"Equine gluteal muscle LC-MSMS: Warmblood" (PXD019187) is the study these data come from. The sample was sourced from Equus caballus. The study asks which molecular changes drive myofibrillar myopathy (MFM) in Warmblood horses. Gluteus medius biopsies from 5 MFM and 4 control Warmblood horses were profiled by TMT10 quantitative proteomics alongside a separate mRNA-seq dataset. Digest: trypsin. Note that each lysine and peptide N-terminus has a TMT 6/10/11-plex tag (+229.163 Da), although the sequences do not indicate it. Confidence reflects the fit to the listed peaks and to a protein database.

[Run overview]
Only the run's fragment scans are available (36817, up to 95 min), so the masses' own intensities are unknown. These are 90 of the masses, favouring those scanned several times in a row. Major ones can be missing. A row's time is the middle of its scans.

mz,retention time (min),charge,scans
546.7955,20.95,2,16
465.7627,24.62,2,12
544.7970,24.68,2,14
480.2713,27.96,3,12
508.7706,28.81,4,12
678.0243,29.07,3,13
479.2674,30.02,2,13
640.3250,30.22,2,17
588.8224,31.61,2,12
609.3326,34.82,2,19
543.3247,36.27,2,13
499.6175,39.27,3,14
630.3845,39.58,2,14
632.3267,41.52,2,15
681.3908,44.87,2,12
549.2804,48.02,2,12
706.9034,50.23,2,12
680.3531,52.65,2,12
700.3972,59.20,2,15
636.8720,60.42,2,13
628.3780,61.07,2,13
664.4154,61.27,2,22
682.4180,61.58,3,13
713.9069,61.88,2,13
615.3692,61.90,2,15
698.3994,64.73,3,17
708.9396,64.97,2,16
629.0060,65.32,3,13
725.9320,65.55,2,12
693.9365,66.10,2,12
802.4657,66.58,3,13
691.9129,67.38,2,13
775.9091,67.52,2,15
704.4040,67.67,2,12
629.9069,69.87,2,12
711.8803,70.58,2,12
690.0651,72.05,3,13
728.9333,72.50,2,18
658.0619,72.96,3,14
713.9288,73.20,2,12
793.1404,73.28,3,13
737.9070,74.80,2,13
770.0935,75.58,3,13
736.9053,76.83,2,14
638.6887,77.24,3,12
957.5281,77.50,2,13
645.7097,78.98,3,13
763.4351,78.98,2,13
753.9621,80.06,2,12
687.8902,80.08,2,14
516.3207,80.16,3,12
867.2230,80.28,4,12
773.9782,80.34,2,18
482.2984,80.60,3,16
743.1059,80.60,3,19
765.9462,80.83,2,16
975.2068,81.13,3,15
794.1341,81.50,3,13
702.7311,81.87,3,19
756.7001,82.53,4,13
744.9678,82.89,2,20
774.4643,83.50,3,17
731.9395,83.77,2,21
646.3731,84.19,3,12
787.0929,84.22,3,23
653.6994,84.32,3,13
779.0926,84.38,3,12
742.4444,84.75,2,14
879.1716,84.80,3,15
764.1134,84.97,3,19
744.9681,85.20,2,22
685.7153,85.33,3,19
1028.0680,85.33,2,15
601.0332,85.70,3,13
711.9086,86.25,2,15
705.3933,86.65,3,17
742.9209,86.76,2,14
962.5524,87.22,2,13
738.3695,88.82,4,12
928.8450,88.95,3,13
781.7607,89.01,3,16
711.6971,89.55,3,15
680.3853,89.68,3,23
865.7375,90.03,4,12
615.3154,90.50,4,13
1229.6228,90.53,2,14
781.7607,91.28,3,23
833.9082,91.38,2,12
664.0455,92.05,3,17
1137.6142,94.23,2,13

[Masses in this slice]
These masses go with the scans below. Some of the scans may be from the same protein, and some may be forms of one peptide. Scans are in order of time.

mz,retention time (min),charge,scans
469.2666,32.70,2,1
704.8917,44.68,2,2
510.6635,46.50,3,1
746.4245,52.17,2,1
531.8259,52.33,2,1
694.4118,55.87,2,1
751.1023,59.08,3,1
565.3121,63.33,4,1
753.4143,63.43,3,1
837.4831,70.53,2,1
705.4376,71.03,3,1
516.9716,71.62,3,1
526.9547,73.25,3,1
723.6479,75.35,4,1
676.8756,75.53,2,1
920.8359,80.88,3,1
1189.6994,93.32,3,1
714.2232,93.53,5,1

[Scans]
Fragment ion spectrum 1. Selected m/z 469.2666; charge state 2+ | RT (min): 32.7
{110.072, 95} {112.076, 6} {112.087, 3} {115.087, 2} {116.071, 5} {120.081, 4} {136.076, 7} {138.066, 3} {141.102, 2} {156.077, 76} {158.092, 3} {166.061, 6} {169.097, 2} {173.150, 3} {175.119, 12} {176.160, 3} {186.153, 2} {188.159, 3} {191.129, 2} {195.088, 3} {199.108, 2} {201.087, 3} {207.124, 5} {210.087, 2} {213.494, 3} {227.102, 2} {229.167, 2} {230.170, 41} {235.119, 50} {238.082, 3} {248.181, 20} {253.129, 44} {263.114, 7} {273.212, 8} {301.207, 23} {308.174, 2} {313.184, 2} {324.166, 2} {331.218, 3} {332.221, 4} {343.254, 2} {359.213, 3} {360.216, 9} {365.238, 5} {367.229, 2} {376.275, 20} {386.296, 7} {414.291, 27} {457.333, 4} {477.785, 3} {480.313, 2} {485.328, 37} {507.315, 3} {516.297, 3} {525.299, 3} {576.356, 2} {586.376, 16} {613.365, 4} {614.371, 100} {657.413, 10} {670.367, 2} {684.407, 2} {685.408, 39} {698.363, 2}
Proposed peptide: AIAEAPH, probability 0.99
Assignments:
614.371	b4
110.072	immonium H
156.077	y1
235.119	y2-H2O
253.129	y2
230.170	tag ion
685.408	b5
485.328	b3
414.291	b2
301.207	b1
586.376	a4
657.413	a5
273.212	a1
386.296	a2
457.333	a3
201.087	AE internal
138.066	y1-H2O
324.166	y3
169.097	AP internal
141.102	AP-CO internal

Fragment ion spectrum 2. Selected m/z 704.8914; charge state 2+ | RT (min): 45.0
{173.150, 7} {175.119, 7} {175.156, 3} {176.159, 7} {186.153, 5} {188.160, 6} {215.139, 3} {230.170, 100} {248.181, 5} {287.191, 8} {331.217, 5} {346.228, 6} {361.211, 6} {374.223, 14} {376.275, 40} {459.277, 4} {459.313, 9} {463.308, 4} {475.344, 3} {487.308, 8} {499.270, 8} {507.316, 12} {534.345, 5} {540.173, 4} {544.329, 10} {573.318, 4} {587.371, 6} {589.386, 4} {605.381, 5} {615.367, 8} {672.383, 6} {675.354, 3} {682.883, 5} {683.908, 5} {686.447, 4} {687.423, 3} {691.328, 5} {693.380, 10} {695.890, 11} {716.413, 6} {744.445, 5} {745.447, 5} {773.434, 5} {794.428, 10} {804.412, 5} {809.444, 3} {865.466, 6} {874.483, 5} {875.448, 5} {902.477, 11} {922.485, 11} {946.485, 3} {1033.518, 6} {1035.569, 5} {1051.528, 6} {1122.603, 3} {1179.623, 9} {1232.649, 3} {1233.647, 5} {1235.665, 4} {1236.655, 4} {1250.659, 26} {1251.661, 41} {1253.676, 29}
Proposed peptide: GSLGATGEMK, probability 0.99
Assignments:
230.170	tag ion
376.275	y1
374.223	b2
507.316	y2
902.477	b8
922.485	y7
695.890	parent-H2O²⁺
693.380	y4
544.329	b4
794.428	y5
459.313	a3
487.308	b3
287.191	b1
615.367	b5
346.228	a2
1033.518	b9
716.413	b6
865.466	y6
587.371	a5
1035.569	y8
745.447	a7
773.434	b7
874.483	a8
1122.603	y9

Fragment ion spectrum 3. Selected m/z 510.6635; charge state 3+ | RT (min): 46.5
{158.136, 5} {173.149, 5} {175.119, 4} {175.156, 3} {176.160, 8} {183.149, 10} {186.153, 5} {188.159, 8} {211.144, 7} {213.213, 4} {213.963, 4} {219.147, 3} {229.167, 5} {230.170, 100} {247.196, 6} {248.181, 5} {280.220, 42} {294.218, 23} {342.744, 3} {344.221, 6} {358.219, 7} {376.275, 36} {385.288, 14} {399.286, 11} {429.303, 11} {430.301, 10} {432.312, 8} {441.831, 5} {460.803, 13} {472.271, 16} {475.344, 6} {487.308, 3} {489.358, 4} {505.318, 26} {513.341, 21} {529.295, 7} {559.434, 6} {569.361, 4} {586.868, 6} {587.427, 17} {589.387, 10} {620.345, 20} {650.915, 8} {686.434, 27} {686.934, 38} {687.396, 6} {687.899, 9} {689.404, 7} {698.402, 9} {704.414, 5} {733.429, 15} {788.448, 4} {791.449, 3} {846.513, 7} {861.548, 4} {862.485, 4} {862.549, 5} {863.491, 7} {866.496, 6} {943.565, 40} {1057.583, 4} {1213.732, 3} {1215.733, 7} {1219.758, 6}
Proposed peptide: KPLLDEK, probability 0.99
Assignments:
230.170	tag ion
943.565	y6
376.275	y1
505.318	y2
294.218	b1²⁺
513.341	b5²⁺
620.345	y3
587.427	b1
733.429	y4
399.286	b3²⁺
846.513	y5
559.434	a1
342.744	b2²⁺
487.308	y2-H2O

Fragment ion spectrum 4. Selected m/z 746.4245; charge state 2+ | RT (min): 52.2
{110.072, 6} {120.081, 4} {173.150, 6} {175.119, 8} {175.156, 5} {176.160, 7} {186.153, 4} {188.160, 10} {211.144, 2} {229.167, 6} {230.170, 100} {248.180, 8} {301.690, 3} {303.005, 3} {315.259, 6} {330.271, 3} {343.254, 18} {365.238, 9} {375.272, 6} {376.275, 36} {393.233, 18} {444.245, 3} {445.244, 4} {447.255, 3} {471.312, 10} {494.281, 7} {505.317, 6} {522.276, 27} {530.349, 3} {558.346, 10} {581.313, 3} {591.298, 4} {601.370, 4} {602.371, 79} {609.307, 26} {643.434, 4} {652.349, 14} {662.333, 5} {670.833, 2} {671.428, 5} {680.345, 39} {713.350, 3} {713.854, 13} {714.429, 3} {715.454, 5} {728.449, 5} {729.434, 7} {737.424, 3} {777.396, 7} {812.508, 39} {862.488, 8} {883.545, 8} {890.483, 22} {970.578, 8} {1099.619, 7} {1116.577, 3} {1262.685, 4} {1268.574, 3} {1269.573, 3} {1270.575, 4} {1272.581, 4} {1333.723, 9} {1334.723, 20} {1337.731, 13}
Proposed peptide: YESAPLPEK, probability 0.99
Assignments:
230.170	tag ion
602.371	y3
812.508	y5
680.345	b4
376.275	y1
522.276	b2
609.307	b3
890.483	b6
393.233	b1
652.349	a4
365.238	a1
970.578	y7
862.488	a6
883.545	y6
494.281	a2
777.396	b5
1099.619	y8
505.317	y2
715.454	y4
662.333	b4-H2O
591.298	b3-H2O
737.424	parent-H2O²⁺
581.313	a3
1116.577	b8
211.144	PL internal

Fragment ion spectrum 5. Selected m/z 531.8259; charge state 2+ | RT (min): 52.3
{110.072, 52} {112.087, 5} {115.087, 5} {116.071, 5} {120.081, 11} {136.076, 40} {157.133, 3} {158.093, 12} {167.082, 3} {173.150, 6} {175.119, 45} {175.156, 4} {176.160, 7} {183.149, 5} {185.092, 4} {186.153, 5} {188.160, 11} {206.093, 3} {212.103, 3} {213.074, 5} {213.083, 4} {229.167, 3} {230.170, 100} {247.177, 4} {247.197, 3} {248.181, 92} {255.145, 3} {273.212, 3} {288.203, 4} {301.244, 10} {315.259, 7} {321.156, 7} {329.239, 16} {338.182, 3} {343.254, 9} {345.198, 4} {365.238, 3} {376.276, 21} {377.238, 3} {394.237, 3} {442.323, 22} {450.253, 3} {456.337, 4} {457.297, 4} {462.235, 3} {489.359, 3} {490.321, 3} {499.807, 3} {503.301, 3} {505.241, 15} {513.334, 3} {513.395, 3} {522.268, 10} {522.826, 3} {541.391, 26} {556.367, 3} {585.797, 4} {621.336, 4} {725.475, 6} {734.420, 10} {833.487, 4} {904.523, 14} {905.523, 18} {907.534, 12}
Proposed peptide: VLVPSYR, probability 0.99
Assignments:
230.170	tag ion
175.119	y1
136.076	immonium Y
541.391	b3
442.323	b2
329.239	b1
505.241	y4-NH3
158.093	y1-NH3
522.268	y4
734.420	y6
301.244	a1
321.156	y2-NH3
725.475	b5
112.087	immonium R-NH3
621.336	y5
522.826	parent-H2O²⁺
338.182	y2
513.395	a3

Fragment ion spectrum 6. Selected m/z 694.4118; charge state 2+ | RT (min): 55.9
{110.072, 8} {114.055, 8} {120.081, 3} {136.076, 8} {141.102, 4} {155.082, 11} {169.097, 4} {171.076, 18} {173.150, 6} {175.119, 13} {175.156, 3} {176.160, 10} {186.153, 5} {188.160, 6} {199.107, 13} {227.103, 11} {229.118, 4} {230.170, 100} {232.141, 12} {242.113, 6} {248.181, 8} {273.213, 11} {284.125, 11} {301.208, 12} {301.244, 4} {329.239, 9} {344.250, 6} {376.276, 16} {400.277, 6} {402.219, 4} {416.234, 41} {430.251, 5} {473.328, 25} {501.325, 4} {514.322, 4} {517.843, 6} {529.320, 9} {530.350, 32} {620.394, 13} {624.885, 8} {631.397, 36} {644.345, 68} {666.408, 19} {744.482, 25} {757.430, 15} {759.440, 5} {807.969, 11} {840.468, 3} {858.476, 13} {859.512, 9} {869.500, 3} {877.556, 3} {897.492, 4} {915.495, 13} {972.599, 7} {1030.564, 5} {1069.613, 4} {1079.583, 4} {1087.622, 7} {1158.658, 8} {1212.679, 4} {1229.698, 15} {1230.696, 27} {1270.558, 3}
Proposed peptide: ADIDITGPK, probability 0.99
Assignments:
230.170	tag ion
644.345	b4
416.234	b2
631.397	y4
530.350	y3
744.482	y5
473.328	y2
376.276	y1
757.430	b5
858.476	b6
915.495	b7
301.208	b1
273.213	a1
155.082	GP internal
859.512	y6
529.320	b3
972.599	y7
1087.622	y8
897.492	b7-H2O
1069.613	y8-H2O
229.118	DI internal
501.325	a3
840.468	b6-H2O

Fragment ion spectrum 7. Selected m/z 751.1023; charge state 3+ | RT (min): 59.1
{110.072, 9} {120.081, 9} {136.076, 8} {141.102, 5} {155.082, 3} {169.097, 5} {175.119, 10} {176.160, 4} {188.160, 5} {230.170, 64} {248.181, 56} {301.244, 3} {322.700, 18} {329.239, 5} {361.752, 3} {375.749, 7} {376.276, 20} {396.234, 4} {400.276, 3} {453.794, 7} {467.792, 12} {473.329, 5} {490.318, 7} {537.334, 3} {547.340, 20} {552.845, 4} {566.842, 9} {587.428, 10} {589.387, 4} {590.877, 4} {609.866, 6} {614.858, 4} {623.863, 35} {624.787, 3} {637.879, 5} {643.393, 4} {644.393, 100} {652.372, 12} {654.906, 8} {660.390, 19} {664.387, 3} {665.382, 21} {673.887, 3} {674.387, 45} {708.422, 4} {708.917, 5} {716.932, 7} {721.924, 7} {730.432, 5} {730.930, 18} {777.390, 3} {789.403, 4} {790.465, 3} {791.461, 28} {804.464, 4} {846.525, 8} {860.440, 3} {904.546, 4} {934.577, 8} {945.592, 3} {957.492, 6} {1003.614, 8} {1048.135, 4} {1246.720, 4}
Proposed peptide: KYPSPTNTLFPGNK, probability 0.99
Assignments:
644.393	y4
230.170	tag ion
674.387	b8²⁺
623.863	b7²⁺
791.461	y5
665.382	b8-H2O²⁺
547.340	y3
376.276	y1
322.700	y4²⁺
730.930	b9²⁺
467.792	b4²⁺
587.428	b1
120.081	immonium F
566.842	b6²⁺
934.577	b4
136.076	immonium Y
375.749	b2²⁺
721.924	b9-H2O²⁺
490.318	y2
904.546	y6
804.464	b10²⁺
1246.720	b7
614.858	b7-H2O²⁺
396.234	y5²⁺
155.082	PG internal

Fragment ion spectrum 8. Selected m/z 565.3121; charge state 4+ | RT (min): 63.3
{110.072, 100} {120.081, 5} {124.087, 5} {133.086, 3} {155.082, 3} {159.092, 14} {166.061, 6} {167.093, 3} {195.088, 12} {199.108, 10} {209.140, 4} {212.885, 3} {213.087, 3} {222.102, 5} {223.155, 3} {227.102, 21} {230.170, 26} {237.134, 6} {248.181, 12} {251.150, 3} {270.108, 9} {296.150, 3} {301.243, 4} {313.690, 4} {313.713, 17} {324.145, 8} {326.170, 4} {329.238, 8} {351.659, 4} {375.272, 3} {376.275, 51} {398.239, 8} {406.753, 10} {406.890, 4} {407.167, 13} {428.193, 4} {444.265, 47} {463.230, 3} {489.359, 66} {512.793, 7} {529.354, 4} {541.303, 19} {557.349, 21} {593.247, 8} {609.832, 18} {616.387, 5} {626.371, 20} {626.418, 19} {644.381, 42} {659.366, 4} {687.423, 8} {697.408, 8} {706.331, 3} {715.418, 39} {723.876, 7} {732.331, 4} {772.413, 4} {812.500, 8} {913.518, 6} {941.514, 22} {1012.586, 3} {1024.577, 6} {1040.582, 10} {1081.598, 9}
Proposed peptide: VDISAPEVHGPDWHLK, probability 0.99
Assignments:
110.072	immonium H
489.359	y2
376.275	y1
444.265	b2
644.381	b4
715.418	b5
230.170	tag ion
941.514	b7
227.102	PE internal
557.349	b3
626.371	b4-H2O
541.303	y7²⁺
626.418	y3
609.832	y8²⁺
313.713	y3²⁺
159.092	immonium W
407.167	HGPD internal
195.088	HG internal
1040.582	b8
406.753	y4²⁺
199.108	PE-CO internal
1081.598	y7
270.108	GPD internal
398.239	y4-NH3²⁺
324.145	WH internal
687.423	a5
329.238	b1
697.408	b5-H2O
723.876	b12²⁺
512.793	y6²⁺
1024.577	y6
237.134	VH internal
913.518	a7
616.387	a4
301.243	a1
326.170	PEV internal
529.354	a3
772.413	y11²⁺
659.366	y9²⁺
209.140	VH-CO internal
406.890	y8³⁺
167.093	HG-CO internal
1012.586	a8
463.230	PEVH internal
296.150	WH-CO internal
223.155	HL-CO internal
251.150	HL internal
155.082	GP internal
213.087	PD internal

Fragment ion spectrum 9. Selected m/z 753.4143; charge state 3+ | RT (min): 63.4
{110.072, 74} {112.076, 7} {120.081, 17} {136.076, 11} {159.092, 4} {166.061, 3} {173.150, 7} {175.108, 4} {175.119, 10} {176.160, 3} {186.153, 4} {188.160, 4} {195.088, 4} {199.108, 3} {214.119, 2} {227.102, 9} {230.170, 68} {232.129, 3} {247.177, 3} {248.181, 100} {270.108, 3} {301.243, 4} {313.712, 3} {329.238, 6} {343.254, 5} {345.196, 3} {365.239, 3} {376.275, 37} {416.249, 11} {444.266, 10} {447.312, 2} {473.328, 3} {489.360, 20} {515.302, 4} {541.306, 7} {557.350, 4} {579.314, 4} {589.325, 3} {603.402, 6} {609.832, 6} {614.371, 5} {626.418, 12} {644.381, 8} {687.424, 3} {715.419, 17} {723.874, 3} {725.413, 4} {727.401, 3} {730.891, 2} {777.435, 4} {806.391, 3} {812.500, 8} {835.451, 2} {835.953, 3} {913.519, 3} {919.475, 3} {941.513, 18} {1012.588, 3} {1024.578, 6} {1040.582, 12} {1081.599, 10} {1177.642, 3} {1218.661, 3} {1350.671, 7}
The same neutral mass as scan 8, at another charge and at about the same time. Recurring here: scan 8's y1, y2, y3, y3²⁺, y6, y7, y7²⁺ and y8²⁺.
Proposed peptide: VDISAPEVHGPDWHLK, probability 0.99
Assignments:
110.072	immonium H
230.170	tag ion
376.275	y1
489.360	y2
941.513	b7
715.419	b5
626.418	y3
1040.582	b8
1081.599	y7
444.266	b2
227.102	PE internal
644.381	b4
541.306	y7²⁺
1024.578	y6
609.832	y8²⁺
329.238	b1
301.243	a1
557.350	b3
159.092	immonium W
195.088	HG internal
1012.588	a8
199.108	PE-CO internal
723.874	b12²⁺
913.519	a7
270.108	GPD internal
589.325	b9²⁺
1218.661	y8
313.712	y3²⁺
687.424	a5
1177.642	b9

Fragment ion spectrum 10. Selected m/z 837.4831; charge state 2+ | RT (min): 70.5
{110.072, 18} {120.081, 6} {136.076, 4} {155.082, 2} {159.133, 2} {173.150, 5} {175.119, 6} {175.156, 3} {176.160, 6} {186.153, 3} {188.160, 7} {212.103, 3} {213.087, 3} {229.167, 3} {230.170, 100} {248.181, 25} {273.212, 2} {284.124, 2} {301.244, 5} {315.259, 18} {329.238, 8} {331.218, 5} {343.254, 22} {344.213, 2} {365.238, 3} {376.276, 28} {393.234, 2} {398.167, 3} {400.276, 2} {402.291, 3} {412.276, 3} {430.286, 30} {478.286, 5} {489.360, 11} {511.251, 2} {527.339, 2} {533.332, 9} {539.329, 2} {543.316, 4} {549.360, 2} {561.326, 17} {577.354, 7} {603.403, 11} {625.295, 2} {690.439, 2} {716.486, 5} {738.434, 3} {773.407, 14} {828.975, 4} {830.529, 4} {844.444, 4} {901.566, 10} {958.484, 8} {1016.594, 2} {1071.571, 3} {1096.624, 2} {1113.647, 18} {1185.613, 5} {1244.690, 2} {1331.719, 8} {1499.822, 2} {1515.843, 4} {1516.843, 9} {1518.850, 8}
Proposed peptide: ISMPDANLNLK, probability 0.99
Assignments:
230.170	tag ion
430.286	b2
376.276	y1
343.254	b1
1113.647	y8
315.259	a1
561.326	b3
773.407	b5
489.360	y2
603.403	y3
901.566	y6
533.332	a3
1331.719	y10
958.484	b7
716.486	y4
1185.613	b9
830.529	y5
828.975	parent-NH3²⁺
844.444	b6
543.316	b3-H2O
1071.571	b8
412.276	b2-H2O
402.291	a2
398.167	PDAN internal
213.087	PD internal
284.124	PDA internal
1244.690	y9
1016.594	y7
511.251	PDANL internal
1096.624	y8-NH3
625.295	PDANLN internal

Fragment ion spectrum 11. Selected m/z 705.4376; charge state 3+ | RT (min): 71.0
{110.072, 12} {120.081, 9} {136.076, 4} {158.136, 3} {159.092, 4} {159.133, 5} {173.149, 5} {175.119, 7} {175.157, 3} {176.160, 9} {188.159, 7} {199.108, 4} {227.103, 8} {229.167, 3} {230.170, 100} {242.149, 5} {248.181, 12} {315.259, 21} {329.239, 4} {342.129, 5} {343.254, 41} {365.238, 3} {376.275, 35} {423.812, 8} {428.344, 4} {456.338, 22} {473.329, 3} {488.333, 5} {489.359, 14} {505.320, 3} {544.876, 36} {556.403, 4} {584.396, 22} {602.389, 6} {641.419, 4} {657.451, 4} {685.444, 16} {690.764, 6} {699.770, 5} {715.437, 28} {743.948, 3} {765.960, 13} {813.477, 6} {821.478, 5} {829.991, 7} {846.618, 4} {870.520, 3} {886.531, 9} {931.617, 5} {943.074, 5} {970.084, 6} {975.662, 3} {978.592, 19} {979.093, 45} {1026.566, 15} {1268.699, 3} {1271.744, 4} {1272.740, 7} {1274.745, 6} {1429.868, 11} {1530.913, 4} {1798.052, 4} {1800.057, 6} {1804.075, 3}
Proposed peptide: LIQTPEDLEKLK, probability 0.99
Assignments:
230.170	tag ion
343.254	b1
544.876	y5²⁺
376.275	y1
715.437	y8²⁺
584.396	b3
456.338	b2
315.259	a1
685.444	b4
1026.566	b7
489.359	y2
765.960	y9²⁺
1429.868	y8
886.531	y11²⁺
227.103	PE internal
423.812	y3²⁺
829.991	y10²⁺
602.389	y6²⁺
813.477	b10²⁺
488.333	y4²⁺
699.770	parent-NH3³⁺
821.478	y10-NH3²⁺
342.129	PED internal
242.149	IQ internal
428.344	a2
657.451	a4
846.618	y3
556.403	a3
199.108	TP internal
1530.913	y9
1268.699	b9
975.662	y4

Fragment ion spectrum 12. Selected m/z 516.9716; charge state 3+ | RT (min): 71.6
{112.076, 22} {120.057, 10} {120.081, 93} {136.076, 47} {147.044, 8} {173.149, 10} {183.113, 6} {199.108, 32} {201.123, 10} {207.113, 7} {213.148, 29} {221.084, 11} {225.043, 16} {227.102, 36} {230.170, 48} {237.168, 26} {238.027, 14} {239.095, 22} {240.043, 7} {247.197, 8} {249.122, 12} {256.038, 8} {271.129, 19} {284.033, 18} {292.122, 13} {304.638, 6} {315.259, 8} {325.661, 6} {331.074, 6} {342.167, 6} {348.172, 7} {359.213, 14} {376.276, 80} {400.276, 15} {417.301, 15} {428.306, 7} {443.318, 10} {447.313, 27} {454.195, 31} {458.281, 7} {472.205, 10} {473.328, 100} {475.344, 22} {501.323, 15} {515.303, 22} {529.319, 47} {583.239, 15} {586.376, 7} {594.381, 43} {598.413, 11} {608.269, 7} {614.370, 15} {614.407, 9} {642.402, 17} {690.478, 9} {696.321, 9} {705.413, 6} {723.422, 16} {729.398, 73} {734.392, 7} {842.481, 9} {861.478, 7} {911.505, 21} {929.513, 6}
Proposed peptide: EVGVDISFPK, probability 0.99
Assignments:
473.328	y2
120.081	immonium F
376.276	y1
729.398	b5
230.170	tag ion
237.168	y2²⁺
515.303	b3
911.505	b7-H2O
614.370	b4
359.213	b1
842.481	b6
458.281	b2
586.376	a4
929.513	b7

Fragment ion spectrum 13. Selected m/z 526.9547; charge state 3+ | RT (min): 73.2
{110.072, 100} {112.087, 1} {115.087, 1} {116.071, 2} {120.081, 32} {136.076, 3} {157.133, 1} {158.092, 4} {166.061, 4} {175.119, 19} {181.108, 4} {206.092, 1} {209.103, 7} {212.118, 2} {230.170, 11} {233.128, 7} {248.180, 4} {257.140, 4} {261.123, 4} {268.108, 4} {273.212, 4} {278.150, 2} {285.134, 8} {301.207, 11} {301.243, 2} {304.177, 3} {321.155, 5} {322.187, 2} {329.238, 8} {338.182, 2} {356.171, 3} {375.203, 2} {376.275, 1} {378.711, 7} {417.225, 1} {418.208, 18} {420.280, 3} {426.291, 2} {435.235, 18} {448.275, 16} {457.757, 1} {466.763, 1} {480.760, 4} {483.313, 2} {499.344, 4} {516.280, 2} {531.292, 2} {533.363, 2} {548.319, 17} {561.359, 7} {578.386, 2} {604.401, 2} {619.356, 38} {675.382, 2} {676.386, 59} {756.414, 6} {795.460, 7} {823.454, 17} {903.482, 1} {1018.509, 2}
Proposed peptide: AFLDFHALPYR, probability 0.99
Assignments:
110.072	immonium H
676.386	b4
619.356	y5
120.081	immonium F
175.119	y1
435.235	y3
418.208	y3-NH3
548.319	y4
823.454	b5
448.275	b2
230.170	tag ion
301.207	b1
285.134	FH internal
378.711	y6²⁺
209.103	HA internal
561.359	b3
795.460	a5
233.128	PY-CO internal
756.414	y6
321.155	y2-NH3
480.760	b6²⁺
261.123	PY internal
257.140	FH-CO internal
273.212	a1
181.108	HA-CO internal
158.092	y1-NH3
420.280	a2
356.171	FHA internal
136.076	immonium Y
531.292	y4-NH3
533.363	a3
322.187	HAL internal
516.280	b7²⁺
338.182	y2
1018.509	y8
112.087	immonium R-NH3
903.482	y7
417.225	y3-H2O

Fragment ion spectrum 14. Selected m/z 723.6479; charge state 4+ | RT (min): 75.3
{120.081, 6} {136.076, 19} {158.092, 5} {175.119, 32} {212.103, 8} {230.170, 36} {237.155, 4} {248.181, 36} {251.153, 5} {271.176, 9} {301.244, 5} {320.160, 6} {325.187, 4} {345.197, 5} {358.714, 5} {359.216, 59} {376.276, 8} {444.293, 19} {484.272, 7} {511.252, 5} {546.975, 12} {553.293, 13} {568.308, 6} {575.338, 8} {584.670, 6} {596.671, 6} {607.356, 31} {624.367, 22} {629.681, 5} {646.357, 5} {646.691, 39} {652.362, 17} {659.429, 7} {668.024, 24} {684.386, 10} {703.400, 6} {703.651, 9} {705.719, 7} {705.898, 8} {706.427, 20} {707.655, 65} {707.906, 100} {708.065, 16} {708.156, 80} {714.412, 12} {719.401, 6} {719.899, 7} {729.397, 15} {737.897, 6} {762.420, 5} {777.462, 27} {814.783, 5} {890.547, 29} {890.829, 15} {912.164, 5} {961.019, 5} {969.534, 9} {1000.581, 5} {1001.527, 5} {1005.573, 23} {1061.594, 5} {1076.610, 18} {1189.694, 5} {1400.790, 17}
Proposed peptide: DRPFM(ox)GGQKPNLADLAVYGVLR, probability 0.99
Assignments:
707.906	parent-CH4SO⁴⁺ M+1
708.156	parent-CH4SO⁴⁺ M+2
707.655	parent-CH4SO⁴⁺
230.170	tag ion
175.119	y1
607.356	y5
890.547	y8
777.462	y7
668.024	b14³⁺
1005.573	y9
706.427	y6
136.076	immonium Y
444.293	y4
1076.610	y10
1400.790	y13
729.397	b16³⁺
271.176	y2-NH3
484.272	b2-NH3
705.719	b15³⁺
737.897	b9-NH3²⁺
568.308	b11³⁺
320.160	VYG internal
120.081	immonium F
719.401	parent-NH3⁴⁺
251.153	b2²⁺
1189.694	y11
345.197	b1
629.681	b13³⁺
1001.527	b14²⁺
762.420	b17³⁺
158.092	y1-NH3
1000.581	y17²⁺
511.252	PNLAD internal
325.187	PNL internal

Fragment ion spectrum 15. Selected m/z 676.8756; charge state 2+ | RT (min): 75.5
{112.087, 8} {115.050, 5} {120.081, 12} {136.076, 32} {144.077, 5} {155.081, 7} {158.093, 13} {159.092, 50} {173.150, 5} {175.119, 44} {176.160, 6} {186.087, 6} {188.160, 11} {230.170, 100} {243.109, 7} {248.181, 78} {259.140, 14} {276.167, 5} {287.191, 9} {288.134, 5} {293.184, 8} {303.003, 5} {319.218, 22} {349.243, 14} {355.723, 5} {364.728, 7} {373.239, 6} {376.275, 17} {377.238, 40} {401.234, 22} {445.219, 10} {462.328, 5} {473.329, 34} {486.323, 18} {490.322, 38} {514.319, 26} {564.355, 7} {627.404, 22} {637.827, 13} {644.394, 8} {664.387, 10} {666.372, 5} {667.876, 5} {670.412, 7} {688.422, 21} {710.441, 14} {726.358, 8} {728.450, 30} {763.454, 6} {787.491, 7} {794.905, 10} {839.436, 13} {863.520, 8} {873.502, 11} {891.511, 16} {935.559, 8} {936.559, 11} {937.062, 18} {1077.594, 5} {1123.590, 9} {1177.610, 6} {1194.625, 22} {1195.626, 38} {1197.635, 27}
Proposed peptide: GNILTYWTR, probability 0.99
Assignments:
230.170	tag ion
159.092	immonium W
175.119	y1
136.076	immonium Y
728.450	b5
514.319	b3
401.234	b2
627.404	b4
486.323	a3
891.511	b6
259.140	y2-NH3
710.441	b5-H2O
839.436	y6
158.093	y1-NH3
873.502	b6-H2O
445.219	y3-NH3
287.191	b1
112.087	immonium R-NH3
863.520	a6
726.358	y5
373.239	a2
667.876	parent-H2O²⁺
276.167	y2
1077.594	b7

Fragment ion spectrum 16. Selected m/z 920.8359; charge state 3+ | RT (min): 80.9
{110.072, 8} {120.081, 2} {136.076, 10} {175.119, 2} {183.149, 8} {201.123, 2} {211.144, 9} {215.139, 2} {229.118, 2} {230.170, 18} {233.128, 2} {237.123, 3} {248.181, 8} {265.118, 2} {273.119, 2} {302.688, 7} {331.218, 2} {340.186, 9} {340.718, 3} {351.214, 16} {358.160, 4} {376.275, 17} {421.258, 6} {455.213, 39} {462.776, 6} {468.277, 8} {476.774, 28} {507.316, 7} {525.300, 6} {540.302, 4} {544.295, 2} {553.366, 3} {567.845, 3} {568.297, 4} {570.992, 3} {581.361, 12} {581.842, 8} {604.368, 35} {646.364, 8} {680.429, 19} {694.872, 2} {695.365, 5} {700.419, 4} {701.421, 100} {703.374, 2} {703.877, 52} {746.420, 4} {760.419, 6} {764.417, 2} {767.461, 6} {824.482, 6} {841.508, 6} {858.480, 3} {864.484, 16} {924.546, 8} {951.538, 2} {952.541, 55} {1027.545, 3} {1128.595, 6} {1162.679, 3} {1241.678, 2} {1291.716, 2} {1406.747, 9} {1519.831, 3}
Proposed peptide: THLVSGQPLEDIITYYPPMK, probability 0.99
Assignments:
701.421	y4
952.541	b7
703.877	b11²⁺
455.213	PLED internal
604.368	y3
476.774	b7²⁺
680.429	b4
230.170	tag ion
376.275	y1
351.214	y4²⁺
864.484	y5
581.361	b3
136.076	immonium Y
340.186	PLE internal
211.144	PL internal
1406.747	b11
183.149	PL-CO internal
110.072	immonium H
581.842	b9²⁺
646.364	b10²⁺
924.546	a7
468.277	b2
302.688	y3²⁺
507.316	y2
767.461	b5
525.300	b8²⁺
760.419	b12²⁺
1128.595	y7
824.482	b6
695.365	b11-NH3²⁺
568.297	PLEDI internal
358.160	LED internal
237.123	TY-CO internal
1162.679	b9
858.480	b14-H2O²⁺
340.718	b4²⁺
1519.831	b12
1027.545	y6
553.366	a3
1291.716	b10
1241.678	y8
201.123	DI-CO internal
265.118	TY internal
229.118	DI internal
215.139	IT internal
331.218	b1
694.872	b11-H2O²⁺
273.119	SGQ internal

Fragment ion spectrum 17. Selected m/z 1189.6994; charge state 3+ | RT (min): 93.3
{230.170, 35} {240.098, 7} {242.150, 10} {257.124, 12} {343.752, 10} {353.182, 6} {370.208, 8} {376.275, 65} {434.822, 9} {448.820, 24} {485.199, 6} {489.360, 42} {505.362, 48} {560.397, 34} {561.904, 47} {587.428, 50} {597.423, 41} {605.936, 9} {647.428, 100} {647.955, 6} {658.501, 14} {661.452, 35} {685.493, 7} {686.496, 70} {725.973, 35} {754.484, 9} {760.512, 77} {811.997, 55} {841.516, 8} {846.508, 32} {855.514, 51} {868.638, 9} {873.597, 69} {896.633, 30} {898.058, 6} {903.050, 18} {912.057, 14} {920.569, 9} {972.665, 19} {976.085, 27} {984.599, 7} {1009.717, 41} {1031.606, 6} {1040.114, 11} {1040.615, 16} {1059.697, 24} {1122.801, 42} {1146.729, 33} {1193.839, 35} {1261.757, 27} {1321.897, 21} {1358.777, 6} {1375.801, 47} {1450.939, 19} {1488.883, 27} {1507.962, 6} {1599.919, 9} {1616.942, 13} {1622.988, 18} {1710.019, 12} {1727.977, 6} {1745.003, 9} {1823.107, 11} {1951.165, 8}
Proposed peptide: KVPILLAQEGDSLQQLNDSSVIISALK, probability 0.99
Assignments:
647.428	y4
760.512	y5
686.496	b2
873.597	y6
376.275	y1
811.997	b11²⁺
855.514	b12²⁺
587.428	b1
505.362	b5²⁺
561.904	b6²⁺
1375.801	y11
489.360	y2
1122.801	b6
597.423	b7²⁺
1009.717	b5
661.452	b8²⁺
1193.839	b7
725.973	b9²⁺
230.170	tag ion
560.397	y3
1146.729	y9
846.508	b12-H2O²⁺
896.633	b4
1488.883	y12
976.085	b14²⁺
1261.757	y10
448.820	b4²⁺
1059.697	y8
1321.897	b8
972.665	y7
1450.939	b9
1622.988	b11
903.050	b13-H2O²⁺
1040.615	b15²⁺ M+1
912.057	b13²⁺
658.501	a2
1616.942	y13
1710.019	b12
257.124	QQ internal
1823.107	b13
1040.114	b15²⁺
343.752	b2²⁺
242.150	LQ internal
754.484	b10²⁺
868.638	a4
1745.003	y14
1599.919	y13-NH3
370.208	LQQ internal
1951.165	b14
1727.977	y14-NH3
1031.606	b15-NH3²⁺
1507.962	b10
1358.777	y11-NH3

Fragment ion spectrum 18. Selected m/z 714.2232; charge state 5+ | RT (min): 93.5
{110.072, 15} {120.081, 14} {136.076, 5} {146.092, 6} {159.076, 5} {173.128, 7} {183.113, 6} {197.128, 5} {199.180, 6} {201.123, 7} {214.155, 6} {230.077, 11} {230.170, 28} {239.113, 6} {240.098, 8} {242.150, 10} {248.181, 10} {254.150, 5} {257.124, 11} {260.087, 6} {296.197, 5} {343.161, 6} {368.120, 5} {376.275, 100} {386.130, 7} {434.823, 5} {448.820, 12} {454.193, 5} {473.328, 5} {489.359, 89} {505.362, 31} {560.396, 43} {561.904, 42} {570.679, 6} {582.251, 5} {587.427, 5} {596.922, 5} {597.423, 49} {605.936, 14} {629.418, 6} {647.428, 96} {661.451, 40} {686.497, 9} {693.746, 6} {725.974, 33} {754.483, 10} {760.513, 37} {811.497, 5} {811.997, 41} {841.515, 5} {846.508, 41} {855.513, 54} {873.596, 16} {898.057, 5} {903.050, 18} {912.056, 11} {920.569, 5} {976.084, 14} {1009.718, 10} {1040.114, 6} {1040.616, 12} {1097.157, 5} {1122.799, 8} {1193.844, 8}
The same neutral mass as scan 17, at another charge and at about the same time. The peaks in common include that scan's b14²⁺, b15²⁺, y1, y2, y3, y4, y5 and y6.
Proposed peptide: KVPILLAQEGDSLQQLNDSSVIISALK, probability 0.99
Assignments:
376.275	y1
647.428	y4
489.359	y2
855.513	b12²⁺
597.423	b7²⁺
560.396	y3
561.904	b6²⁺
846.508	b12-H2O²⁺
811.997	b11²⁺
661.451	b8²⁺
760.513	y5
725.974	b9²⁺
505.362	b5²⁺
230.170	tag ion
903.050	b13-H2O²⁺
873.596	y6
976.084	b14²⁺
448.820	b4²⁺
1040.616	b15²⁺ M+1
912.056	b13²⁺
257.124	QQ internal
230.077	ND internal
1009.718	b5
754.483	b10²⁺
242.150	LQ internal
686.497	b2
1193.844	b7
1122.799	b6
201.123	SL internal
173.128	SL-CO internal
629.418	y4-H2O
1040.114	b15²⁺
183.113	SL-H2O internal
343.161	LND internal
214.155	LQ-CO internal
260.087	GDS internal
197.128	VP internal
587.427	b1
159.076	SA internal

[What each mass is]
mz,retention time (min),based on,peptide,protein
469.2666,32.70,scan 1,AIAEAPH,Prostaglandin E synthase 2 (A0A9L0RCU6)
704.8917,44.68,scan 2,GSLGATGEMK,AHNAK
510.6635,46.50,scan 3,KPLLDEK,Glutathione S-transferase (A0A9L0SD08)
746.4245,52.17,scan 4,YESAPLPEK,TMEM126A
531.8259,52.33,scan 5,VLVPSYR,LMO7
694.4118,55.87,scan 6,ADIDITGPK,AHNAK
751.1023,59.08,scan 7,KYPSPTNTLFPGNK,NTAN1
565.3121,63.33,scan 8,VDISAPEVHGPDWHLK,AHNAK
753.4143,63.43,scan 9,VDISAPEVHGPDWHLK,AHNAK
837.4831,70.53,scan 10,ISMPDANLNLK,AHNAK
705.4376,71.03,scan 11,LIQTPEDLEKLK,Glutathione S-transferase (A0A9L0SD08)
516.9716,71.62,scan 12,EVGVDISFPK,AHNAK
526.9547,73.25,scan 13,AFLDFHALPYR,Prostaglandin E synthase 2 (A0A9L0RCU6)
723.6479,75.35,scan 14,DRPFM(ox)GGQKPNLADLAVYGVLR,Prostaglandin E synthase 2 (A0A9L0RCU6)
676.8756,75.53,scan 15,GNILTYWTR,TMEM126A
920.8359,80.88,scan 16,THLVSGQPLEDIITYYPPMK,Prostaglandin E synthase 2 (A0A9L0RCU6)
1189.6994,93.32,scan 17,KVPILLAQEGDSLQQLNDSSVIISALK,Prostaglandin E synthase 2 (A0A9L0RCU6)
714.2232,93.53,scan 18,KVPILLAQEGDSLQQLNDSSVIISALK,Prostaglandin E synthase 2 (A0A9L0RCU6)

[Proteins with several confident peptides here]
- Scans 1, 13, 14, 16, 17 and 18: 5 peptides of Prostaglandin E synthase 2 (A0A9L0RCU6). These scans cover residues 90-100, 119-165, 293-314 and 341-347 of its 347 residues.
- Scans 2, 6, 8, 9, 10 and 12: 5 peptides of AHNAK nucleoprotein (AHNAK, A0A3Q2HJF2). These scans cover residues 1323-1333, 2264-2272, 2490-2505, 5462-5471 and 5672-5681 of its 5885 residues.
- Scans 3 and 11: 2 peptides of Glutathione S-transferase (A0A9L0SD08). These scans cover residues 34-45 and 316-322 of its 333 residues.
- Scans 4 and 15: 2 peptides of Transmembrane protein 126A (TMEM126A, F6RI92). These scans cover residues 146-163 of its 208 residues.